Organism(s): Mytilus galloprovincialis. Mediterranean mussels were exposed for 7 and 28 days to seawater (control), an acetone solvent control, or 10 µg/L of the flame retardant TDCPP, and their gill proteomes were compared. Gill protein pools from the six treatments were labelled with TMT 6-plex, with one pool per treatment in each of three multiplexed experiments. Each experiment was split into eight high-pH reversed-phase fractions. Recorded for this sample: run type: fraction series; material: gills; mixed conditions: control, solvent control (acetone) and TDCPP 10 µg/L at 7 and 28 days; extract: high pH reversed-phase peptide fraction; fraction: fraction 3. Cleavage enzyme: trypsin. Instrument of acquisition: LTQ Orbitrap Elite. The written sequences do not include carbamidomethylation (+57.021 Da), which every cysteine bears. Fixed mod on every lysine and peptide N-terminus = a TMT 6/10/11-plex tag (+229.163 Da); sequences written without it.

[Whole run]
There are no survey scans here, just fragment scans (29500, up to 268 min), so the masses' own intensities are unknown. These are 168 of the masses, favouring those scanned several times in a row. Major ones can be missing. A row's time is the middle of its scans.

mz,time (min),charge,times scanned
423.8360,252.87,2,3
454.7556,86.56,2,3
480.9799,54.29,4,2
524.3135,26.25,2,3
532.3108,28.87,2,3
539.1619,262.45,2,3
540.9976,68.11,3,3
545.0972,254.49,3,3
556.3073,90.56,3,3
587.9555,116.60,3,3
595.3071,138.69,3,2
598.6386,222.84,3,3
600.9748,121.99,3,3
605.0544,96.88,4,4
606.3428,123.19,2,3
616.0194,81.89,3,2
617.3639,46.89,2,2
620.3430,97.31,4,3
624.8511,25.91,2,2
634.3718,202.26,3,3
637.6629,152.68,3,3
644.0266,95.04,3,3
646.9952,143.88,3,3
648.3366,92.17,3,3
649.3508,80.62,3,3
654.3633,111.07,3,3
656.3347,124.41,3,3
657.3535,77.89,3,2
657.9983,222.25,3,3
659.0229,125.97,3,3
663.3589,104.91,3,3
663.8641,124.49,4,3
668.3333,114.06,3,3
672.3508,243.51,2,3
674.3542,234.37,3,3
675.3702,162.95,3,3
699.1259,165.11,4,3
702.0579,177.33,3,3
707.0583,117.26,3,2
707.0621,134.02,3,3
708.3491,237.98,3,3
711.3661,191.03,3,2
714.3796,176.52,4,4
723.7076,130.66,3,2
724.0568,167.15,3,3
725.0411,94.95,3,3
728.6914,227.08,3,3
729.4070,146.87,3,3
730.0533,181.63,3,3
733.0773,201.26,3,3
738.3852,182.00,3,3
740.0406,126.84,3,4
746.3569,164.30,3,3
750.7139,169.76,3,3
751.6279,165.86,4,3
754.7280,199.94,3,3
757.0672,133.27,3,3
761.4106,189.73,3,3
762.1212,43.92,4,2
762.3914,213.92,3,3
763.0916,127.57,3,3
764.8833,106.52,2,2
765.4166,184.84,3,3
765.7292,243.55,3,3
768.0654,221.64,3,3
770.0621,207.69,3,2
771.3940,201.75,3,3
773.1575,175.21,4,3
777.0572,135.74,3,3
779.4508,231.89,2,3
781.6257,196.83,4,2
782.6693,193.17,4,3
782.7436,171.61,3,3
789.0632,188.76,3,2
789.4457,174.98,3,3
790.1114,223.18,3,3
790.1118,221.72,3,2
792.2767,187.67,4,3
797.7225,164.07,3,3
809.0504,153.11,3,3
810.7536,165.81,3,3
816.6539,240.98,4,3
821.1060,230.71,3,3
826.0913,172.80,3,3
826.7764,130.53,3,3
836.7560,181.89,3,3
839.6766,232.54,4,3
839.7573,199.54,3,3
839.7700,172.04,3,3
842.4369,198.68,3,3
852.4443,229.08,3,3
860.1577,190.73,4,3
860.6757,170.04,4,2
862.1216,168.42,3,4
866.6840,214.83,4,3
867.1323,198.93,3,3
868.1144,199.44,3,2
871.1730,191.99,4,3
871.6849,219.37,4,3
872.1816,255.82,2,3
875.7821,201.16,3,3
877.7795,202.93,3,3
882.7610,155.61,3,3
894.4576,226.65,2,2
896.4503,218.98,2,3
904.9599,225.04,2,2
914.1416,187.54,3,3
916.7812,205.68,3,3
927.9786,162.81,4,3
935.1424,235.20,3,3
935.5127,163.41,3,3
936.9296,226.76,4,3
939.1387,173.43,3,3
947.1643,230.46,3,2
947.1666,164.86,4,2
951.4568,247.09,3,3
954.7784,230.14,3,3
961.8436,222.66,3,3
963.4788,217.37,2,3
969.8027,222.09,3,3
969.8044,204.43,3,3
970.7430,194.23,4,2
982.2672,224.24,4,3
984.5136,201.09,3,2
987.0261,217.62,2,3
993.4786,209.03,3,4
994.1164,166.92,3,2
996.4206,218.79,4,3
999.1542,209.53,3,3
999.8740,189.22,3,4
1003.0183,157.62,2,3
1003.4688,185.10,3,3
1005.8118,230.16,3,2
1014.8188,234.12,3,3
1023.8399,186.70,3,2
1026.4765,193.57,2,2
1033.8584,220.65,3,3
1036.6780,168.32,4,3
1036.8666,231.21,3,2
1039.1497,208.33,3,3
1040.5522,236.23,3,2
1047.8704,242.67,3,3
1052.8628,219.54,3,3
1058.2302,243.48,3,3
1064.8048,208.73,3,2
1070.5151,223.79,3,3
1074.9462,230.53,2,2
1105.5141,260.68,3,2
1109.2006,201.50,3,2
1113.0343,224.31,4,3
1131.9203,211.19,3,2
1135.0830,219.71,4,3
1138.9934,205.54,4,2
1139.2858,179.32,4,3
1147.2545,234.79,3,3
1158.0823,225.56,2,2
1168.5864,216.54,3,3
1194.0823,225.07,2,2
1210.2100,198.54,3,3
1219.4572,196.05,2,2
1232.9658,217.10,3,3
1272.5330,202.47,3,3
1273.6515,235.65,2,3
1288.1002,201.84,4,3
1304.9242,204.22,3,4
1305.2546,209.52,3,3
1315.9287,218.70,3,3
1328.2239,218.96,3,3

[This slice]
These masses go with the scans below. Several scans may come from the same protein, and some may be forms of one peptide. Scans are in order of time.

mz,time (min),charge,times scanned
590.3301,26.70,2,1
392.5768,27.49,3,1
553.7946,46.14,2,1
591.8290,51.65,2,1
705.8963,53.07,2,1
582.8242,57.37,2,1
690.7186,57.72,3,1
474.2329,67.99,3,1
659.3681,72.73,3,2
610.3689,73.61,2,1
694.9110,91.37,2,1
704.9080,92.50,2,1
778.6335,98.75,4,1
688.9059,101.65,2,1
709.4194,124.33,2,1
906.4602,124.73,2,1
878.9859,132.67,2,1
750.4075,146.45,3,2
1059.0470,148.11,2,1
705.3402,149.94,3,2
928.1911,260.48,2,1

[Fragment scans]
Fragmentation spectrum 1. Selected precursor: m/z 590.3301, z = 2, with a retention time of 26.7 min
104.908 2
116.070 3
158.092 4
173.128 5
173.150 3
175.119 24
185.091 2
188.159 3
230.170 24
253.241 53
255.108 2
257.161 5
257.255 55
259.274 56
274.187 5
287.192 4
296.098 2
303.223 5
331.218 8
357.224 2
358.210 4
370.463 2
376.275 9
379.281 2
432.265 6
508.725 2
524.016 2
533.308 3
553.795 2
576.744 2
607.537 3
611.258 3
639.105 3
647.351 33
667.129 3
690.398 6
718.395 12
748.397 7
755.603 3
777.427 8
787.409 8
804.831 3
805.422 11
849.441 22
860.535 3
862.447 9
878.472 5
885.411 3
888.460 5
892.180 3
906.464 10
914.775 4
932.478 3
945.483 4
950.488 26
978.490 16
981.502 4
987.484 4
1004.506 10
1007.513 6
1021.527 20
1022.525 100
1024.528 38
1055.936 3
Rank 1: TTTGGASTVR, 0.99
From: Uncharacterized protein (MGAL_10B006433, A0A8B6C1H2)
Fragment assignments:
y1-NH3: 158.09
y1: 175.12
cleaved tag: 230.17
y2-NH3: 257.16
y2: 274.19
a1: 303.22
b1: 331.22
y3-H2O: 357.22
y3-NH3: 358.21
b2: 432.27
b3: 533.31
b5: 647.35
a6: 690.40
b6: 718.40
y8: 748.40
a7: 777.43
b7-H2O: 787.41
b7: 805.42
y9: 849.44
a8: 878.47
b8-H2O: 888.46
b8: 906.46

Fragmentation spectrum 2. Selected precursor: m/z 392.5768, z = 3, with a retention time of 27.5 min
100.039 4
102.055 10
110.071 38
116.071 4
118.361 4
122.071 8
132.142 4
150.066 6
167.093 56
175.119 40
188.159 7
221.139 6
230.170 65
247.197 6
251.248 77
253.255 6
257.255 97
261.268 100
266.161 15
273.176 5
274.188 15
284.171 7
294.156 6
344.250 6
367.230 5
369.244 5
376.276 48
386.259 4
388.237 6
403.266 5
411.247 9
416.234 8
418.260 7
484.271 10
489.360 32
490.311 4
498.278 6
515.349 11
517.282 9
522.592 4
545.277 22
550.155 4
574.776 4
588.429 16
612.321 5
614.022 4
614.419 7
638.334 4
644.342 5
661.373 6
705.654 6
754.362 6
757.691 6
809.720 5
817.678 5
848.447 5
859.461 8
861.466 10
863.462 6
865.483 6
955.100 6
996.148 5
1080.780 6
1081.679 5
Rank 1: none found

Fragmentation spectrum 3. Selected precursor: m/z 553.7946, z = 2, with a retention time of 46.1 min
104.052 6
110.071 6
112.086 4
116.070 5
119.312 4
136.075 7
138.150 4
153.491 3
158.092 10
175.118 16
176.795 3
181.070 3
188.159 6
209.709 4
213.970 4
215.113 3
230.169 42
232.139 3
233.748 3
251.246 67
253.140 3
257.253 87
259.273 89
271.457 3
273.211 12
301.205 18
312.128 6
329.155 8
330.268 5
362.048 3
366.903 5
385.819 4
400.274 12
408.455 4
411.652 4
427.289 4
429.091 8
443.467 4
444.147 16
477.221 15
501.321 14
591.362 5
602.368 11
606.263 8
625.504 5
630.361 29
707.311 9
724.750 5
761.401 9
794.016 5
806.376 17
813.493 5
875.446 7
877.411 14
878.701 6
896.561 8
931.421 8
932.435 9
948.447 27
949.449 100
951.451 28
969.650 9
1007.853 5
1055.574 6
Rank 1: AVTEMNGR, 0.99
From: Polyadenylate-binding protein (A0A140D2S2)
Fragment assignments:
imm. M: 104.05
imm. R-NH3: 112.09
y1-NH3: 158.09
y1: 175.12
y2-NH3: 215.11
cleaved tag: 230.17
y2: 232.14
a1: 273.21
b1: 301.21
y3-NH3: 329.16
b2: 400.27
y4: 477.22
b3: 501.32
a4: 602.37
y5: 606.26
b4: 630.36
y6: 707.31
b5: 761.40
y7: 806.38
b6: 875.45

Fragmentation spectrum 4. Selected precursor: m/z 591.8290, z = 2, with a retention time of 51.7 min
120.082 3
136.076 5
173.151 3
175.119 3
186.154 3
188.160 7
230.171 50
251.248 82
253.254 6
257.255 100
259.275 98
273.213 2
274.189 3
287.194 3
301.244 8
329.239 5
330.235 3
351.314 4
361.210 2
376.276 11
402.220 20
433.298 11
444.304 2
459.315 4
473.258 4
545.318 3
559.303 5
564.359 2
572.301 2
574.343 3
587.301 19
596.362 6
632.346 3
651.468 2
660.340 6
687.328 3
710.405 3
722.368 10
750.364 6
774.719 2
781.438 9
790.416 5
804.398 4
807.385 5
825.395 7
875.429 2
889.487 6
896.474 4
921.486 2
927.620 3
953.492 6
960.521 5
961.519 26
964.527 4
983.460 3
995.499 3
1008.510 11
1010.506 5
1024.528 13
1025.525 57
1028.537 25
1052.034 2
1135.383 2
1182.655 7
Rank 1: GDANYGK, 0.90
From: Metalloendopeptidase (MGAL_10B021822, A0A8B6HP21)
Fragment assignments:
imm. Y: 136.08
cleaved tag: 230.17
b1: 287.19
y1: 376.28
b2: 402.22
y2: 433.30
b3: 473.26
a4: 559.30
b4: 587.30
y3: 596.36
y4: 710.41
a5: 722.37
b5: 750.36
y5: 781.44
b6: 807.39
y6: 896.47
parent: 1182.66

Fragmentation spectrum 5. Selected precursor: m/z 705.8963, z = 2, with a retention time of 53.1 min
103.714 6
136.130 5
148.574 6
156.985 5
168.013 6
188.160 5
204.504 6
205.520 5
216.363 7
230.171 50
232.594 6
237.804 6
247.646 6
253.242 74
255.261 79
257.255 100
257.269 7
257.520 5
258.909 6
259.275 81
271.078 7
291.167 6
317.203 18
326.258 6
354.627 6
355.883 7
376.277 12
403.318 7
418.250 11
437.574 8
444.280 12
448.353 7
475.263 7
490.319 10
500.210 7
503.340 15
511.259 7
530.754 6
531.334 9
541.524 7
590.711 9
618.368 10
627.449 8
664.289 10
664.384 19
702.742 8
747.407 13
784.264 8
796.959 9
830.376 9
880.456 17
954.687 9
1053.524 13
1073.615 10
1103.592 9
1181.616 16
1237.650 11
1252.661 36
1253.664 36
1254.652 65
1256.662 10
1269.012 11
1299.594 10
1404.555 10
Rank 1: STLSESSNK, 0.90
From: Uncharacterized protein (MGAL_10B077567, A0A8B6HIW0)
Fragment assignments:
cleaved tag: 230.17
b1: 317.20
y1: 376.28
b2: 418.25
y2: 490.32
a3: 503.34
b3: 531.33
b4: 618.37
y4: 664.38
b5: 747.41
y6: 880.46

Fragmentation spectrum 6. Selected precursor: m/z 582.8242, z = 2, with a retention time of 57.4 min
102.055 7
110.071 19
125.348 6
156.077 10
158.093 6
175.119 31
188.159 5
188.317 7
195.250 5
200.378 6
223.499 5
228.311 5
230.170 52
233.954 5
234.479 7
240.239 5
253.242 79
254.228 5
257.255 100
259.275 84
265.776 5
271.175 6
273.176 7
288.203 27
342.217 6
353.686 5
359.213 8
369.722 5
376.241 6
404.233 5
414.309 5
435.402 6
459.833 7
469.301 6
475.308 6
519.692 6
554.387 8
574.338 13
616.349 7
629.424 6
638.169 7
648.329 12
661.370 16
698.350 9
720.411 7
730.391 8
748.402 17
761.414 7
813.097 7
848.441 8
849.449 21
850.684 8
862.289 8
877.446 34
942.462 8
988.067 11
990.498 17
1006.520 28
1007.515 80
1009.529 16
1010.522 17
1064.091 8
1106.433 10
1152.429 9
Rank 1: SSLGSSEIR, 0.99
From: Protein phosphatase 1 regulatory subunit 12B (MGAL_10B027054, A0A8B6GLS2)
Fragment assignments:
imm. E: 102.06
y1-NH3: 158.09
y1: 175.12
cleaved tag: 230.17
y2-NH3: 271.18
y2: 288.20
a2: 376.24
b2: 404.23
b4: 574.34
y6: 648.33
b5: 661.37
a6: 720.41
b6-H2O: 730.39
b6: 748.40
y7: 761.41
y8: 848.44
a7: 849.45
b7: 877.45

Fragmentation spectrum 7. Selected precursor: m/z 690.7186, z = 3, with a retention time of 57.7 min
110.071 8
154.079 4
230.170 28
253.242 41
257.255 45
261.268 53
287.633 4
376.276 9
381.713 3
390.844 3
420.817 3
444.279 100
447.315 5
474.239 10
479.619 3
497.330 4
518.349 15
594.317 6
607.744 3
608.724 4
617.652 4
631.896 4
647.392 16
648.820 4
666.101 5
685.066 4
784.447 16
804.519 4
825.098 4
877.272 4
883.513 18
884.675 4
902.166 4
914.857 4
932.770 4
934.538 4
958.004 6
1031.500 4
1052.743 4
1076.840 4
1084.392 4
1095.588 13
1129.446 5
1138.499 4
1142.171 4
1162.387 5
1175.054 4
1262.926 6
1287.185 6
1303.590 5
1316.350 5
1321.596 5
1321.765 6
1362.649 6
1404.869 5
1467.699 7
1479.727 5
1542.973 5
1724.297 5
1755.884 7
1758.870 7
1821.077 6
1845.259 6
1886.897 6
Rank 1: EDSGKPDVHEAAK, 0.99
From: Heterogeneous nuclear ribonucleoprotein A1/A3 (MGAL_10B015944, A0A8B6D225)
Fragment assignments:
imm. H: 110.07
cleaved tag: 230.17
y1: 376.28
y2: 447.32
b2: 474.24
y3: 518.35
b7^2+: 594.32
y4: 647.39
y5: 784.45
y6: 883.51
y8: 1095.59

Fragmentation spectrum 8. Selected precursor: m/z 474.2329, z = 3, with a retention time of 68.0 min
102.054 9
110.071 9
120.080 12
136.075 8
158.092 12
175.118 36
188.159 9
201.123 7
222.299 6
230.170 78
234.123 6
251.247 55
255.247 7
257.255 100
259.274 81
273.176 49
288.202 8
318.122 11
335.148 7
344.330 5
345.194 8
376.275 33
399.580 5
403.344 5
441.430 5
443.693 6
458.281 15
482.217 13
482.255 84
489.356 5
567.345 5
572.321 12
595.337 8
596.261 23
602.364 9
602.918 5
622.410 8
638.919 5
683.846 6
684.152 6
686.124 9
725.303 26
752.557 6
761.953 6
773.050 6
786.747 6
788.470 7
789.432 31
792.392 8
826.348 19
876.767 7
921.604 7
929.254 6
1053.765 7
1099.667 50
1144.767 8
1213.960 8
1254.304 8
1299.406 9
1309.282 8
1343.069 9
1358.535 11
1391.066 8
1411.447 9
Rank 1: HDLTENFCR, 0.99
From: Metalloendopeptidase (MGAL_10B021822, A0A8B6HP21)
Fragment assignments:
imm. E: 102.05
imm. H: 110.07
imm. F: 120.08
y1-NH3: 158.09
y1: 175.12
cleaved tag: 230.17
y2-NH3: 318.12
y2: 335.15
y3: 482.22
b2: 482.26
a3: 567.35
b3: 595.34
y4: 596.26
y5: 725.30
y6: 826.35

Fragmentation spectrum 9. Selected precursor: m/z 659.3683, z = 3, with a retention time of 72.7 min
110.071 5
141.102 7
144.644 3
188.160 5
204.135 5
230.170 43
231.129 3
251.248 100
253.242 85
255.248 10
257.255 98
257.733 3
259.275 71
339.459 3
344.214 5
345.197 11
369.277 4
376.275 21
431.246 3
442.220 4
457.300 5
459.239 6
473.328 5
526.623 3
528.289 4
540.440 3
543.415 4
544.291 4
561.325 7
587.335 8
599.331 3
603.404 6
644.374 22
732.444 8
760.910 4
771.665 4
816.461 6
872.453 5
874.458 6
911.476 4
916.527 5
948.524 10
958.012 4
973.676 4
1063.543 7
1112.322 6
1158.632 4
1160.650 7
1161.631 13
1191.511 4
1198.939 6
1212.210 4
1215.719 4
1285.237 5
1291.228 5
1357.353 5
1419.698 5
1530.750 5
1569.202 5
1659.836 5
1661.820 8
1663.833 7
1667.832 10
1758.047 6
Rank 1: DNPKDSEENLK, 0.90
From: Metalloendopeptidase (MGAL_10B021822, A0A8B6HP21)
Fragment assignments:
cleaved tag: 230.17
b1: 345.20
y1: 376.28
y5^2+: 431.25
b2-NH3: 442.22
b2: 459.24
a3: 528.29
y3: 603.40
y4: 732.44
y10^2+: 816.46
y6: 948.52
y7: 1063.54

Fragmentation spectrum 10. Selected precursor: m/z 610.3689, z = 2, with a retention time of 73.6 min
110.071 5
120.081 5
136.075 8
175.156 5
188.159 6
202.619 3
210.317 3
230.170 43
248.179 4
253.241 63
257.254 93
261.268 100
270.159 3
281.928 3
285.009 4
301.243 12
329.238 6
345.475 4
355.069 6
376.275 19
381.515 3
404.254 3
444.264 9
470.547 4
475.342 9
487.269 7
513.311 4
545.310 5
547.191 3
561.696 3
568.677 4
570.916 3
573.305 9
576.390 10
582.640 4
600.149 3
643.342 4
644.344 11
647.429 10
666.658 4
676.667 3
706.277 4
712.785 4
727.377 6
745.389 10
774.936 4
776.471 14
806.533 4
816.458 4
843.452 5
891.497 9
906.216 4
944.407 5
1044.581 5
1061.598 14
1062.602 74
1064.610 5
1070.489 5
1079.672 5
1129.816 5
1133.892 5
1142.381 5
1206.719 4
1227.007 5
Rank 1: VDEATVK, 0.99
From: Uncharacterized protein (MGAL_10B070319, A0A8B6CFU8)
Fragment assignments:
cleaved tag: 230.17
a1: 301.24
b1: 329.24
y1: 376.28
b2: 444.26
y2: 475.34
a3: 545.31
b3: 573.31
y3: 576.39
b4: 644.34
y4: 647.43
b5-H2O: 727.38
b5: 745.39
y5: 776.47
y6: 891.50

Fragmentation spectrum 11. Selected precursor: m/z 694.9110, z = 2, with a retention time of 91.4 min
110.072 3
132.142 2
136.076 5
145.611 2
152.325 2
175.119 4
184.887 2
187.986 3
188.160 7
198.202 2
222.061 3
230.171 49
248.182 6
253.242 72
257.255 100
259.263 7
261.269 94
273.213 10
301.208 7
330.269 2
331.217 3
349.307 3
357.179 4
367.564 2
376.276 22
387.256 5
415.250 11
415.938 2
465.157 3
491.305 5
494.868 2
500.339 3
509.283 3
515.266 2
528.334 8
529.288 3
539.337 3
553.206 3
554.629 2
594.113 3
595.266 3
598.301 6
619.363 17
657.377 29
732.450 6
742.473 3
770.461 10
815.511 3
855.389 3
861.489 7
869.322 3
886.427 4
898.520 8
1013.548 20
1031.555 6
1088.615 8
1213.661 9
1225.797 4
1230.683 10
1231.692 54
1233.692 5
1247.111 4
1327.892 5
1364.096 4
Rank 1: ANIEIQDK, 0.99
From: Uncharacterized protein (MGAL_10B070319, A0A8B6CFU8)
Fragment assignments:
cleaved tag: 230.17
a1: 273.21
b1: 301.21
internal-NIE: 357.18
y1: 376.28
a2: 387.26
b2: 415.25
y2: 491.31
a3: 500.34
b3: 528.33
y3: 619.36
b4: 657.38
y4: 732.45
b5: 770.46
y5: 861.49
b6: 898.52
b7: 1013.55
y7: 1088.62

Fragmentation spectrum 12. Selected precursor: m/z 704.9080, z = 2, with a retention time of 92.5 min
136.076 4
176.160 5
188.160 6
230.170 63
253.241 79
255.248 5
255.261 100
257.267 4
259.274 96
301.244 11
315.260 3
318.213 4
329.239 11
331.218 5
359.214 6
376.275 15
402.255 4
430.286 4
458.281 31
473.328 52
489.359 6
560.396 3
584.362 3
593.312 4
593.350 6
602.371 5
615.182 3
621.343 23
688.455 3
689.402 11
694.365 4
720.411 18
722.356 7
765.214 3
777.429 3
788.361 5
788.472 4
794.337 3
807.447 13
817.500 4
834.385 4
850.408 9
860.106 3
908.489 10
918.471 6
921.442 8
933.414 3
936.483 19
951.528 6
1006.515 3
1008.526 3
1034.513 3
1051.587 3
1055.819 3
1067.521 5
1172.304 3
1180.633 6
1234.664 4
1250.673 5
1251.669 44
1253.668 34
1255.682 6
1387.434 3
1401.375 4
Rank 1: VEYVSEPK, 0.99
From: LIM zinc-binding domain-containing protein (MGAL_10B005440, A0A8B6GV25)
Fragment assignments:
imm. Y: 136.08
cleaved tag: 230.17
a1: 301.24
b1: 329.24
y1: 376.28
a2: 430.29
b2: 458.28
y2: 473.33
y3-H2O: 584.36
a3: 593.35
y3: 602.37
b3: 621.34
y4: 689.40
b4: 720.41
y5: 788.47
b5: 807.45
a6: 908.49
b6-H2O: 918.47
b6: 936.48
y6: 951.53
Apparently also in the isolation window: EAYEQALK, 2+, precursor 705.41. Ions: y2 489.36, y3 560.40, b3 593.31, y4 688.46, b4 722.36, y5 817.50, b5 850.41

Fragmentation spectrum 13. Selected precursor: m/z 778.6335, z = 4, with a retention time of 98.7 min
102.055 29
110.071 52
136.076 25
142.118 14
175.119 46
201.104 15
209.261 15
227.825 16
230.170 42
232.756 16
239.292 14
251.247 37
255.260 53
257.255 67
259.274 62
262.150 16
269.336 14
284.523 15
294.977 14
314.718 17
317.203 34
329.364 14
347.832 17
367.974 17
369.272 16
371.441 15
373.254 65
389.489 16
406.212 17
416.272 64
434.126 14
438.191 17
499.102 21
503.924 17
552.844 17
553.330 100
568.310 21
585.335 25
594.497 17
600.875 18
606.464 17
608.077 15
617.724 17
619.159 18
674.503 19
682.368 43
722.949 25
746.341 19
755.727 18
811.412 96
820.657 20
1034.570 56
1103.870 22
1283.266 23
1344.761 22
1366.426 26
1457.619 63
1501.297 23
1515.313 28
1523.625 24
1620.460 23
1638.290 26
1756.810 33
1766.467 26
Rank 1: SVHEEIASAEGGEYENEPVRNPDVVR, 0.90
From: LIM zinc-binding domain-containing protein (MGAL_10B005440, A0A8B6GV25)
Fragment assignments:
imm. E: 102.06
imm. H: 110.07
imm. Y: 136.08
y1: 175.12
cleaved tag: 230.17
b1: 317.20
y3: 373.25
b5^2+: 406.21
b2: 416.27
b3: 553.33
y5-NH3: 568.31
y5: 585.34
b4: 682.37
b5: 811.41
y9-NH3: 1034.57

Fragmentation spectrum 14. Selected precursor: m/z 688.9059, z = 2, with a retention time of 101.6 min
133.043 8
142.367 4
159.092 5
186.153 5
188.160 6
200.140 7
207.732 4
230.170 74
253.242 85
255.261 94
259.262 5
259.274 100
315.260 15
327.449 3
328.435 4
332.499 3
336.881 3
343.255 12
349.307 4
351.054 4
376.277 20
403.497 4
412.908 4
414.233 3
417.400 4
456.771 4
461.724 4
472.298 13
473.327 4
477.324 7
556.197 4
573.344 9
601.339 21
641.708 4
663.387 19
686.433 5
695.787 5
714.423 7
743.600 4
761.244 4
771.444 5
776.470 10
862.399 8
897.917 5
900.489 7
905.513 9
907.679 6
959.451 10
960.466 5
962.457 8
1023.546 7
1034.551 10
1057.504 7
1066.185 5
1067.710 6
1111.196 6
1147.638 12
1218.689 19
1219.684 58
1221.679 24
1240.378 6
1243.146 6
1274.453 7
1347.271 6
Rank 1: IEEIGETK, 0.99
From: Protein phosphatase 1 regulatory subunit 12B (MGAL_10B027054, A0A8B6GLS2)
Fragment assignments:
cleaved tag: 230.17
a1: 315.26
b1: 343.26
y1: 376.28
b2: 472.30
y2: 477.32
a3: 573.34
b3: 601.34
y4: 663.39
a4: 686.43
b4: 714.42
b5: 771.44
y5: 776.47
b6: 900.49
y6: 905.51
y7: 1034.55

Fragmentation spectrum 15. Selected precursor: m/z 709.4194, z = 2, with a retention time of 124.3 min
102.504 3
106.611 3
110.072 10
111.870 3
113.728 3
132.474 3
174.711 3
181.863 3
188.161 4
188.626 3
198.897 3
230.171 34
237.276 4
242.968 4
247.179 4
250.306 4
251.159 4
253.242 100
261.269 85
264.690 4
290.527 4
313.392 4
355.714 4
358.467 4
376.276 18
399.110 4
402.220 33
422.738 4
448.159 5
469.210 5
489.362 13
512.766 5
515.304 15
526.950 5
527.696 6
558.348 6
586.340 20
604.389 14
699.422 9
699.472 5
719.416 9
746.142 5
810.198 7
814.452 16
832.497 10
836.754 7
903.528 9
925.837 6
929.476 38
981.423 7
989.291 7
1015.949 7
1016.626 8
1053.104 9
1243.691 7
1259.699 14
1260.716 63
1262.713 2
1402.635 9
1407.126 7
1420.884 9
Rank 1: GDIAIDDIK, 0.98
From: Metalloendopeptidase (MGAL_10B021822, A0A8B6HP21)
Fragment assignments:
cleaved tag: 230.17
y1: 376.28
b2: 402.22
y2: 489.36
b3: 515.30
a4: 558.35
b4: 586.34
y3: 604.39
b5: 699.42
y4: 719.42
b6: 814.45
y5: 832.50
y6: 903.53
b7: 929.48
y7: 1016.63

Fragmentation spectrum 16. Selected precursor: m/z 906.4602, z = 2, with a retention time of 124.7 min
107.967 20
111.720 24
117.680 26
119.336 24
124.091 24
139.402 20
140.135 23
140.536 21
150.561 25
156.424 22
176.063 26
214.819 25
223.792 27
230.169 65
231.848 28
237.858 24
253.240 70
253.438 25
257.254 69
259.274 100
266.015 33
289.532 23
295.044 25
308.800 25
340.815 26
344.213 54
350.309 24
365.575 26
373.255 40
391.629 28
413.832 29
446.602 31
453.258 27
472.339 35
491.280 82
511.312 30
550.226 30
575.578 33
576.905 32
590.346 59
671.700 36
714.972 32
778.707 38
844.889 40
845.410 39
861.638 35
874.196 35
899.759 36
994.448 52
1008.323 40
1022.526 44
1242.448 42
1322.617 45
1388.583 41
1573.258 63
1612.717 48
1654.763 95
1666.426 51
Rank 1: NFVVYDDQNDVVR, 0.90
From: Nidogen (Entactin) (MGAL_10B003086, A0A8B6HLK7)
Fragment assignments:
cleaved tag: 230.17
b1: 344.21
y3: 373.26
b2: 491.28
b3: 590.35
y7: 845.41

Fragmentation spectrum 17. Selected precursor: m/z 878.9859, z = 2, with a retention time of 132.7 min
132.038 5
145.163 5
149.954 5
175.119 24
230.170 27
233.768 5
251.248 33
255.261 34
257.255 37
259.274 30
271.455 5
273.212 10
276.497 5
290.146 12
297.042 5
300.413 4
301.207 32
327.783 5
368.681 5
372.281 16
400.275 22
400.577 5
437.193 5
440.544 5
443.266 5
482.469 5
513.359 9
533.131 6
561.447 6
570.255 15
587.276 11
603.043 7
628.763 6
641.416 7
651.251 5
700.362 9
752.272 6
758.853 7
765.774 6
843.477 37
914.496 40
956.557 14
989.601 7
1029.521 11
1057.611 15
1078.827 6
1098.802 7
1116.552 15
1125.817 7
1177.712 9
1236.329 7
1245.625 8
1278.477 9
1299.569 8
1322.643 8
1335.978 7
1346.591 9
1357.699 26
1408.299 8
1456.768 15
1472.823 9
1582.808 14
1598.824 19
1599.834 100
Rank 1: AVLQSDITLPAEDR, 0.99
From: Metalloendopeptidase (MGAL_10B021822, A0A8B6HP21)
Fragment assignments:
y1: 175.12
cleaved tag: 230.17
a1: 273.21
y2: 290.15
b1: 301.21
a2: 372.28
b2: 400.28
b3: 513.36
y5-NH3: 570.26
y5: 587.28
b4: 641.42
y6: 700.36
b6: 843.48
y8: 914.50
b7: 956.56
y9: 1029.52
b8: 1057.61
y10: 1116.55
y12: 1357.70
y13: 1456.77

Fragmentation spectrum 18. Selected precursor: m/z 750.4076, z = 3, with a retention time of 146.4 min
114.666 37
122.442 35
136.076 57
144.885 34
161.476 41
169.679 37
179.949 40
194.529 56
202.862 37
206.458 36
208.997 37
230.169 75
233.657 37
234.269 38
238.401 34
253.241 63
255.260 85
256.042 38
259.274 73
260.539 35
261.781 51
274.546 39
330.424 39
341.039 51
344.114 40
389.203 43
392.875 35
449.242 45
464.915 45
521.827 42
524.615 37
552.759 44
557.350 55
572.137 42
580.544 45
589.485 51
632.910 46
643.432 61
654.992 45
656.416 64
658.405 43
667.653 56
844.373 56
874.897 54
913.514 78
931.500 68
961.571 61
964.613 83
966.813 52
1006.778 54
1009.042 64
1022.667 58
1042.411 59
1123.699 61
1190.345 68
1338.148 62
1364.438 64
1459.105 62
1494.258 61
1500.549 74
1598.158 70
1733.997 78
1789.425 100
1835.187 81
Rank 1: DVLVAGEYEISDAPGQK, 0.90
From: p24 family protein delta-1 (MGAL_10B083704, A0A8B6EG22)
Fragment assignments:
imm. Y: 136.08
cleaved tag: 230.17
b3: 557.35
b4: 656.42
y4: 658.41
b7: 913.51
y7: 931.50

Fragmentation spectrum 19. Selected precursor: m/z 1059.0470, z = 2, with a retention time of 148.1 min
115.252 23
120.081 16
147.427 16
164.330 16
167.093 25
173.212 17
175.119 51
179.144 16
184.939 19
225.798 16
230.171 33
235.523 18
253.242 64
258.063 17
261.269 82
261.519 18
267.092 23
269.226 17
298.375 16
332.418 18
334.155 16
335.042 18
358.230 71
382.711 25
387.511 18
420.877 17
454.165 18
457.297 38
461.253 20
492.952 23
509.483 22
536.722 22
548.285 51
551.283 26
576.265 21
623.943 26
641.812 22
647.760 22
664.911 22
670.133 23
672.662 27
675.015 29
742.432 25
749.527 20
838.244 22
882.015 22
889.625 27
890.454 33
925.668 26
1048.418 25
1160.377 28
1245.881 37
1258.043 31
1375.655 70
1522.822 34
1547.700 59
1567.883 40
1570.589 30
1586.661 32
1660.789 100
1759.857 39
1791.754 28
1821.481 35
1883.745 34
Rank 1: QVIGDQNQTIQDLMER, 0.90
From: Coronin-1B/1C/6 (MGAL_10B050757, A0A8B6EMU2)
Fragment assignments:
y1: 175.12
cleaved tag: 230.17
b1: 358.23
b2: 457.30
y4: 548.29
b5: 742.43
y11: 1375.66
y13: 1547.70
y14: 1660.79
y15: 1759.86

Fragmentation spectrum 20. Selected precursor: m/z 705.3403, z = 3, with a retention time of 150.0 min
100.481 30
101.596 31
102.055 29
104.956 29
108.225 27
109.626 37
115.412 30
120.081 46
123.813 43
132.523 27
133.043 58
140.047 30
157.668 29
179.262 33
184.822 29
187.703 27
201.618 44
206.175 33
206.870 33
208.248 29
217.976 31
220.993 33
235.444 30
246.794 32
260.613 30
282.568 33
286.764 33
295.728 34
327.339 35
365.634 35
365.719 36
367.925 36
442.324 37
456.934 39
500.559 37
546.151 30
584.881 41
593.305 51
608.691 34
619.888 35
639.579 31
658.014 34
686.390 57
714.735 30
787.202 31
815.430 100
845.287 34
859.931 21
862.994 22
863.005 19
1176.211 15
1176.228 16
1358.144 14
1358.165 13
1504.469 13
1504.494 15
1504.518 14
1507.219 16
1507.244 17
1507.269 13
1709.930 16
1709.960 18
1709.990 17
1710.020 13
Rank 1: VIDEECLNDGFGYTPR, 0.90
From: Proteasome subunit beta (MGAL_10B037470, A0A8B6BMX1)
Fragment assignments:
imm. E: 102.06
imm. F: 120.08
imm. C(cam): 133.04
b2: 442.32
y5: 593.31
b4: 686.39
b5: 815.43

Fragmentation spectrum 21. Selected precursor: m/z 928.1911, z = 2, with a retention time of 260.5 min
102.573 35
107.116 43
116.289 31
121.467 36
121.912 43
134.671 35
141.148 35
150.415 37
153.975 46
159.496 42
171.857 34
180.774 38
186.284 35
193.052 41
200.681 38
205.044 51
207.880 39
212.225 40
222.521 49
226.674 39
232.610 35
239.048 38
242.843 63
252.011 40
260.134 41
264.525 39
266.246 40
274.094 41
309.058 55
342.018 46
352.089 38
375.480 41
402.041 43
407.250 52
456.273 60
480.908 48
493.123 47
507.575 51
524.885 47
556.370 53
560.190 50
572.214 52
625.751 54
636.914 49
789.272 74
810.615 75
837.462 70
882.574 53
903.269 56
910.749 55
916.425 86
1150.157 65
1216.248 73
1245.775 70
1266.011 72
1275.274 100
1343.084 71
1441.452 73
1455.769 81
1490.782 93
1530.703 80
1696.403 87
Rank 1: no peptide assigned

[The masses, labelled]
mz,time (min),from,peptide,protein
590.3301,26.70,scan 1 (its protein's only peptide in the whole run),TTTGGASTVR,Uncharacterized protein (A0A8B6C1H2) (rests on one peptide)
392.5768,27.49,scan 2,not assigned,-
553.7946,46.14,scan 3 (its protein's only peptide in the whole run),AVTEMNGR,Polyadenylate-binding protein (A0A140D2S2) (rests on one peptide)
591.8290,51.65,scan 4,GDANYGK,Metalloendopeptidase (A0A8B6HP21)
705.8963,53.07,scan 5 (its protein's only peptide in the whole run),STLSESSNK,Uncharacterized protein (A0A8B6HIW0) (rests on one peptide)
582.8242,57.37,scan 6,SSLGSSEIR,Protein phosphatase 1 regulatory subunit 12B (A0A8B6GLS2)
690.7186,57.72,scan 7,EDSGKPDVHEAAK,Heterogeneous nuclear ribonucleoprotein A1/A3 (A0A8B6D225)
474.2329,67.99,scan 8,HDLTENFCR,Metalloendopeptidase (A0A8B6HP21)
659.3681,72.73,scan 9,DNPKDSEENLK,Metalloendopeptidase (A0A8B6HP21)
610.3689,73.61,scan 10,VDEATVK,Uncharacterized protein (A0A8B6CFU8)
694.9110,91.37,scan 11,ANIEIQDK,Uncharacterized protein (A0A8B6CFU8)
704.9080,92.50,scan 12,VEYVSEPK,LIM zinc-binding domain-containing protein (A0A8B6GV25)
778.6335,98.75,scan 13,SVHEEIASAEGGEYENEPVRNPDVVR,LIM zinc-binding domain-containing protein (A0A8B6GV25)
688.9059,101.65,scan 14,IEEIGETK,Protein phosphatase 1 regulatory subunit 12B (A0A8B6GLS2)
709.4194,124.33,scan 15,GDIAIDDIK,Metalloendopeptidase (A0A8B6HP21)
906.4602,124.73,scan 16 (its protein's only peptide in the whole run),NFVVYDDQNDVVR,Nidogen (Entactin) (A0A8B6HLK7) (rests on one peptide)
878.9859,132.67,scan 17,AVLQSDITLPAEDR,Metalloendopeptidase (A0A8B6HP21)
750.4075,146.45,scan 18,DVLVAGEYEISDAPGQK,p24 family protein delta-1 (A0A8B6EG22)
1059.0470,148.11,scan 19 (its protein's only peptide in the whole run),QVIGDQNQTIQDLMER,Coronin-1B/1C/6 (A0A8B6EMU2) (rests on one peptide)
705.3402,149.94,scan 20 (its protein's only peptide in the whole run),VIDEECLNDGFGYTPR,Proteasome subunit beta (A0A8B6BMX1) (rests on one peptide)
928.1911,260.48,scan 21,not assigned,-

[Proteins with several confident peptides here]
- Scans 4, 8, 9, 15 and 17: 5 peptides of Metalloendopeptidase (MGAL_10B021822, A0A8B6HP21). These scans cover residues 59-69, 281-287, 609-622, 685-693 and 984-992 of its 1432 residues.
- Scans 6 and 14: 2 peptides of Protein phosphatase 1 regulatory subunit 12B (MGAL_10B027054, A0A8B6GLS2). These scans cover residues 439-446 and 824-832 of its 1048 residues.
- Scans 10 and 11: 2 peptides of Uncharacterized protein (MGAL_10B070319, A0A8B6CFU8). These scans cover residues 83-89 and 101-108 of its 295 residues.
- Scans 12 and 13: 2 peptides of LIM zinc-binding domain-containing protein (MGAL_10B005440, A0A8B6GV25). These scans cover residues 62-87 and 135-142 of its 700 residues.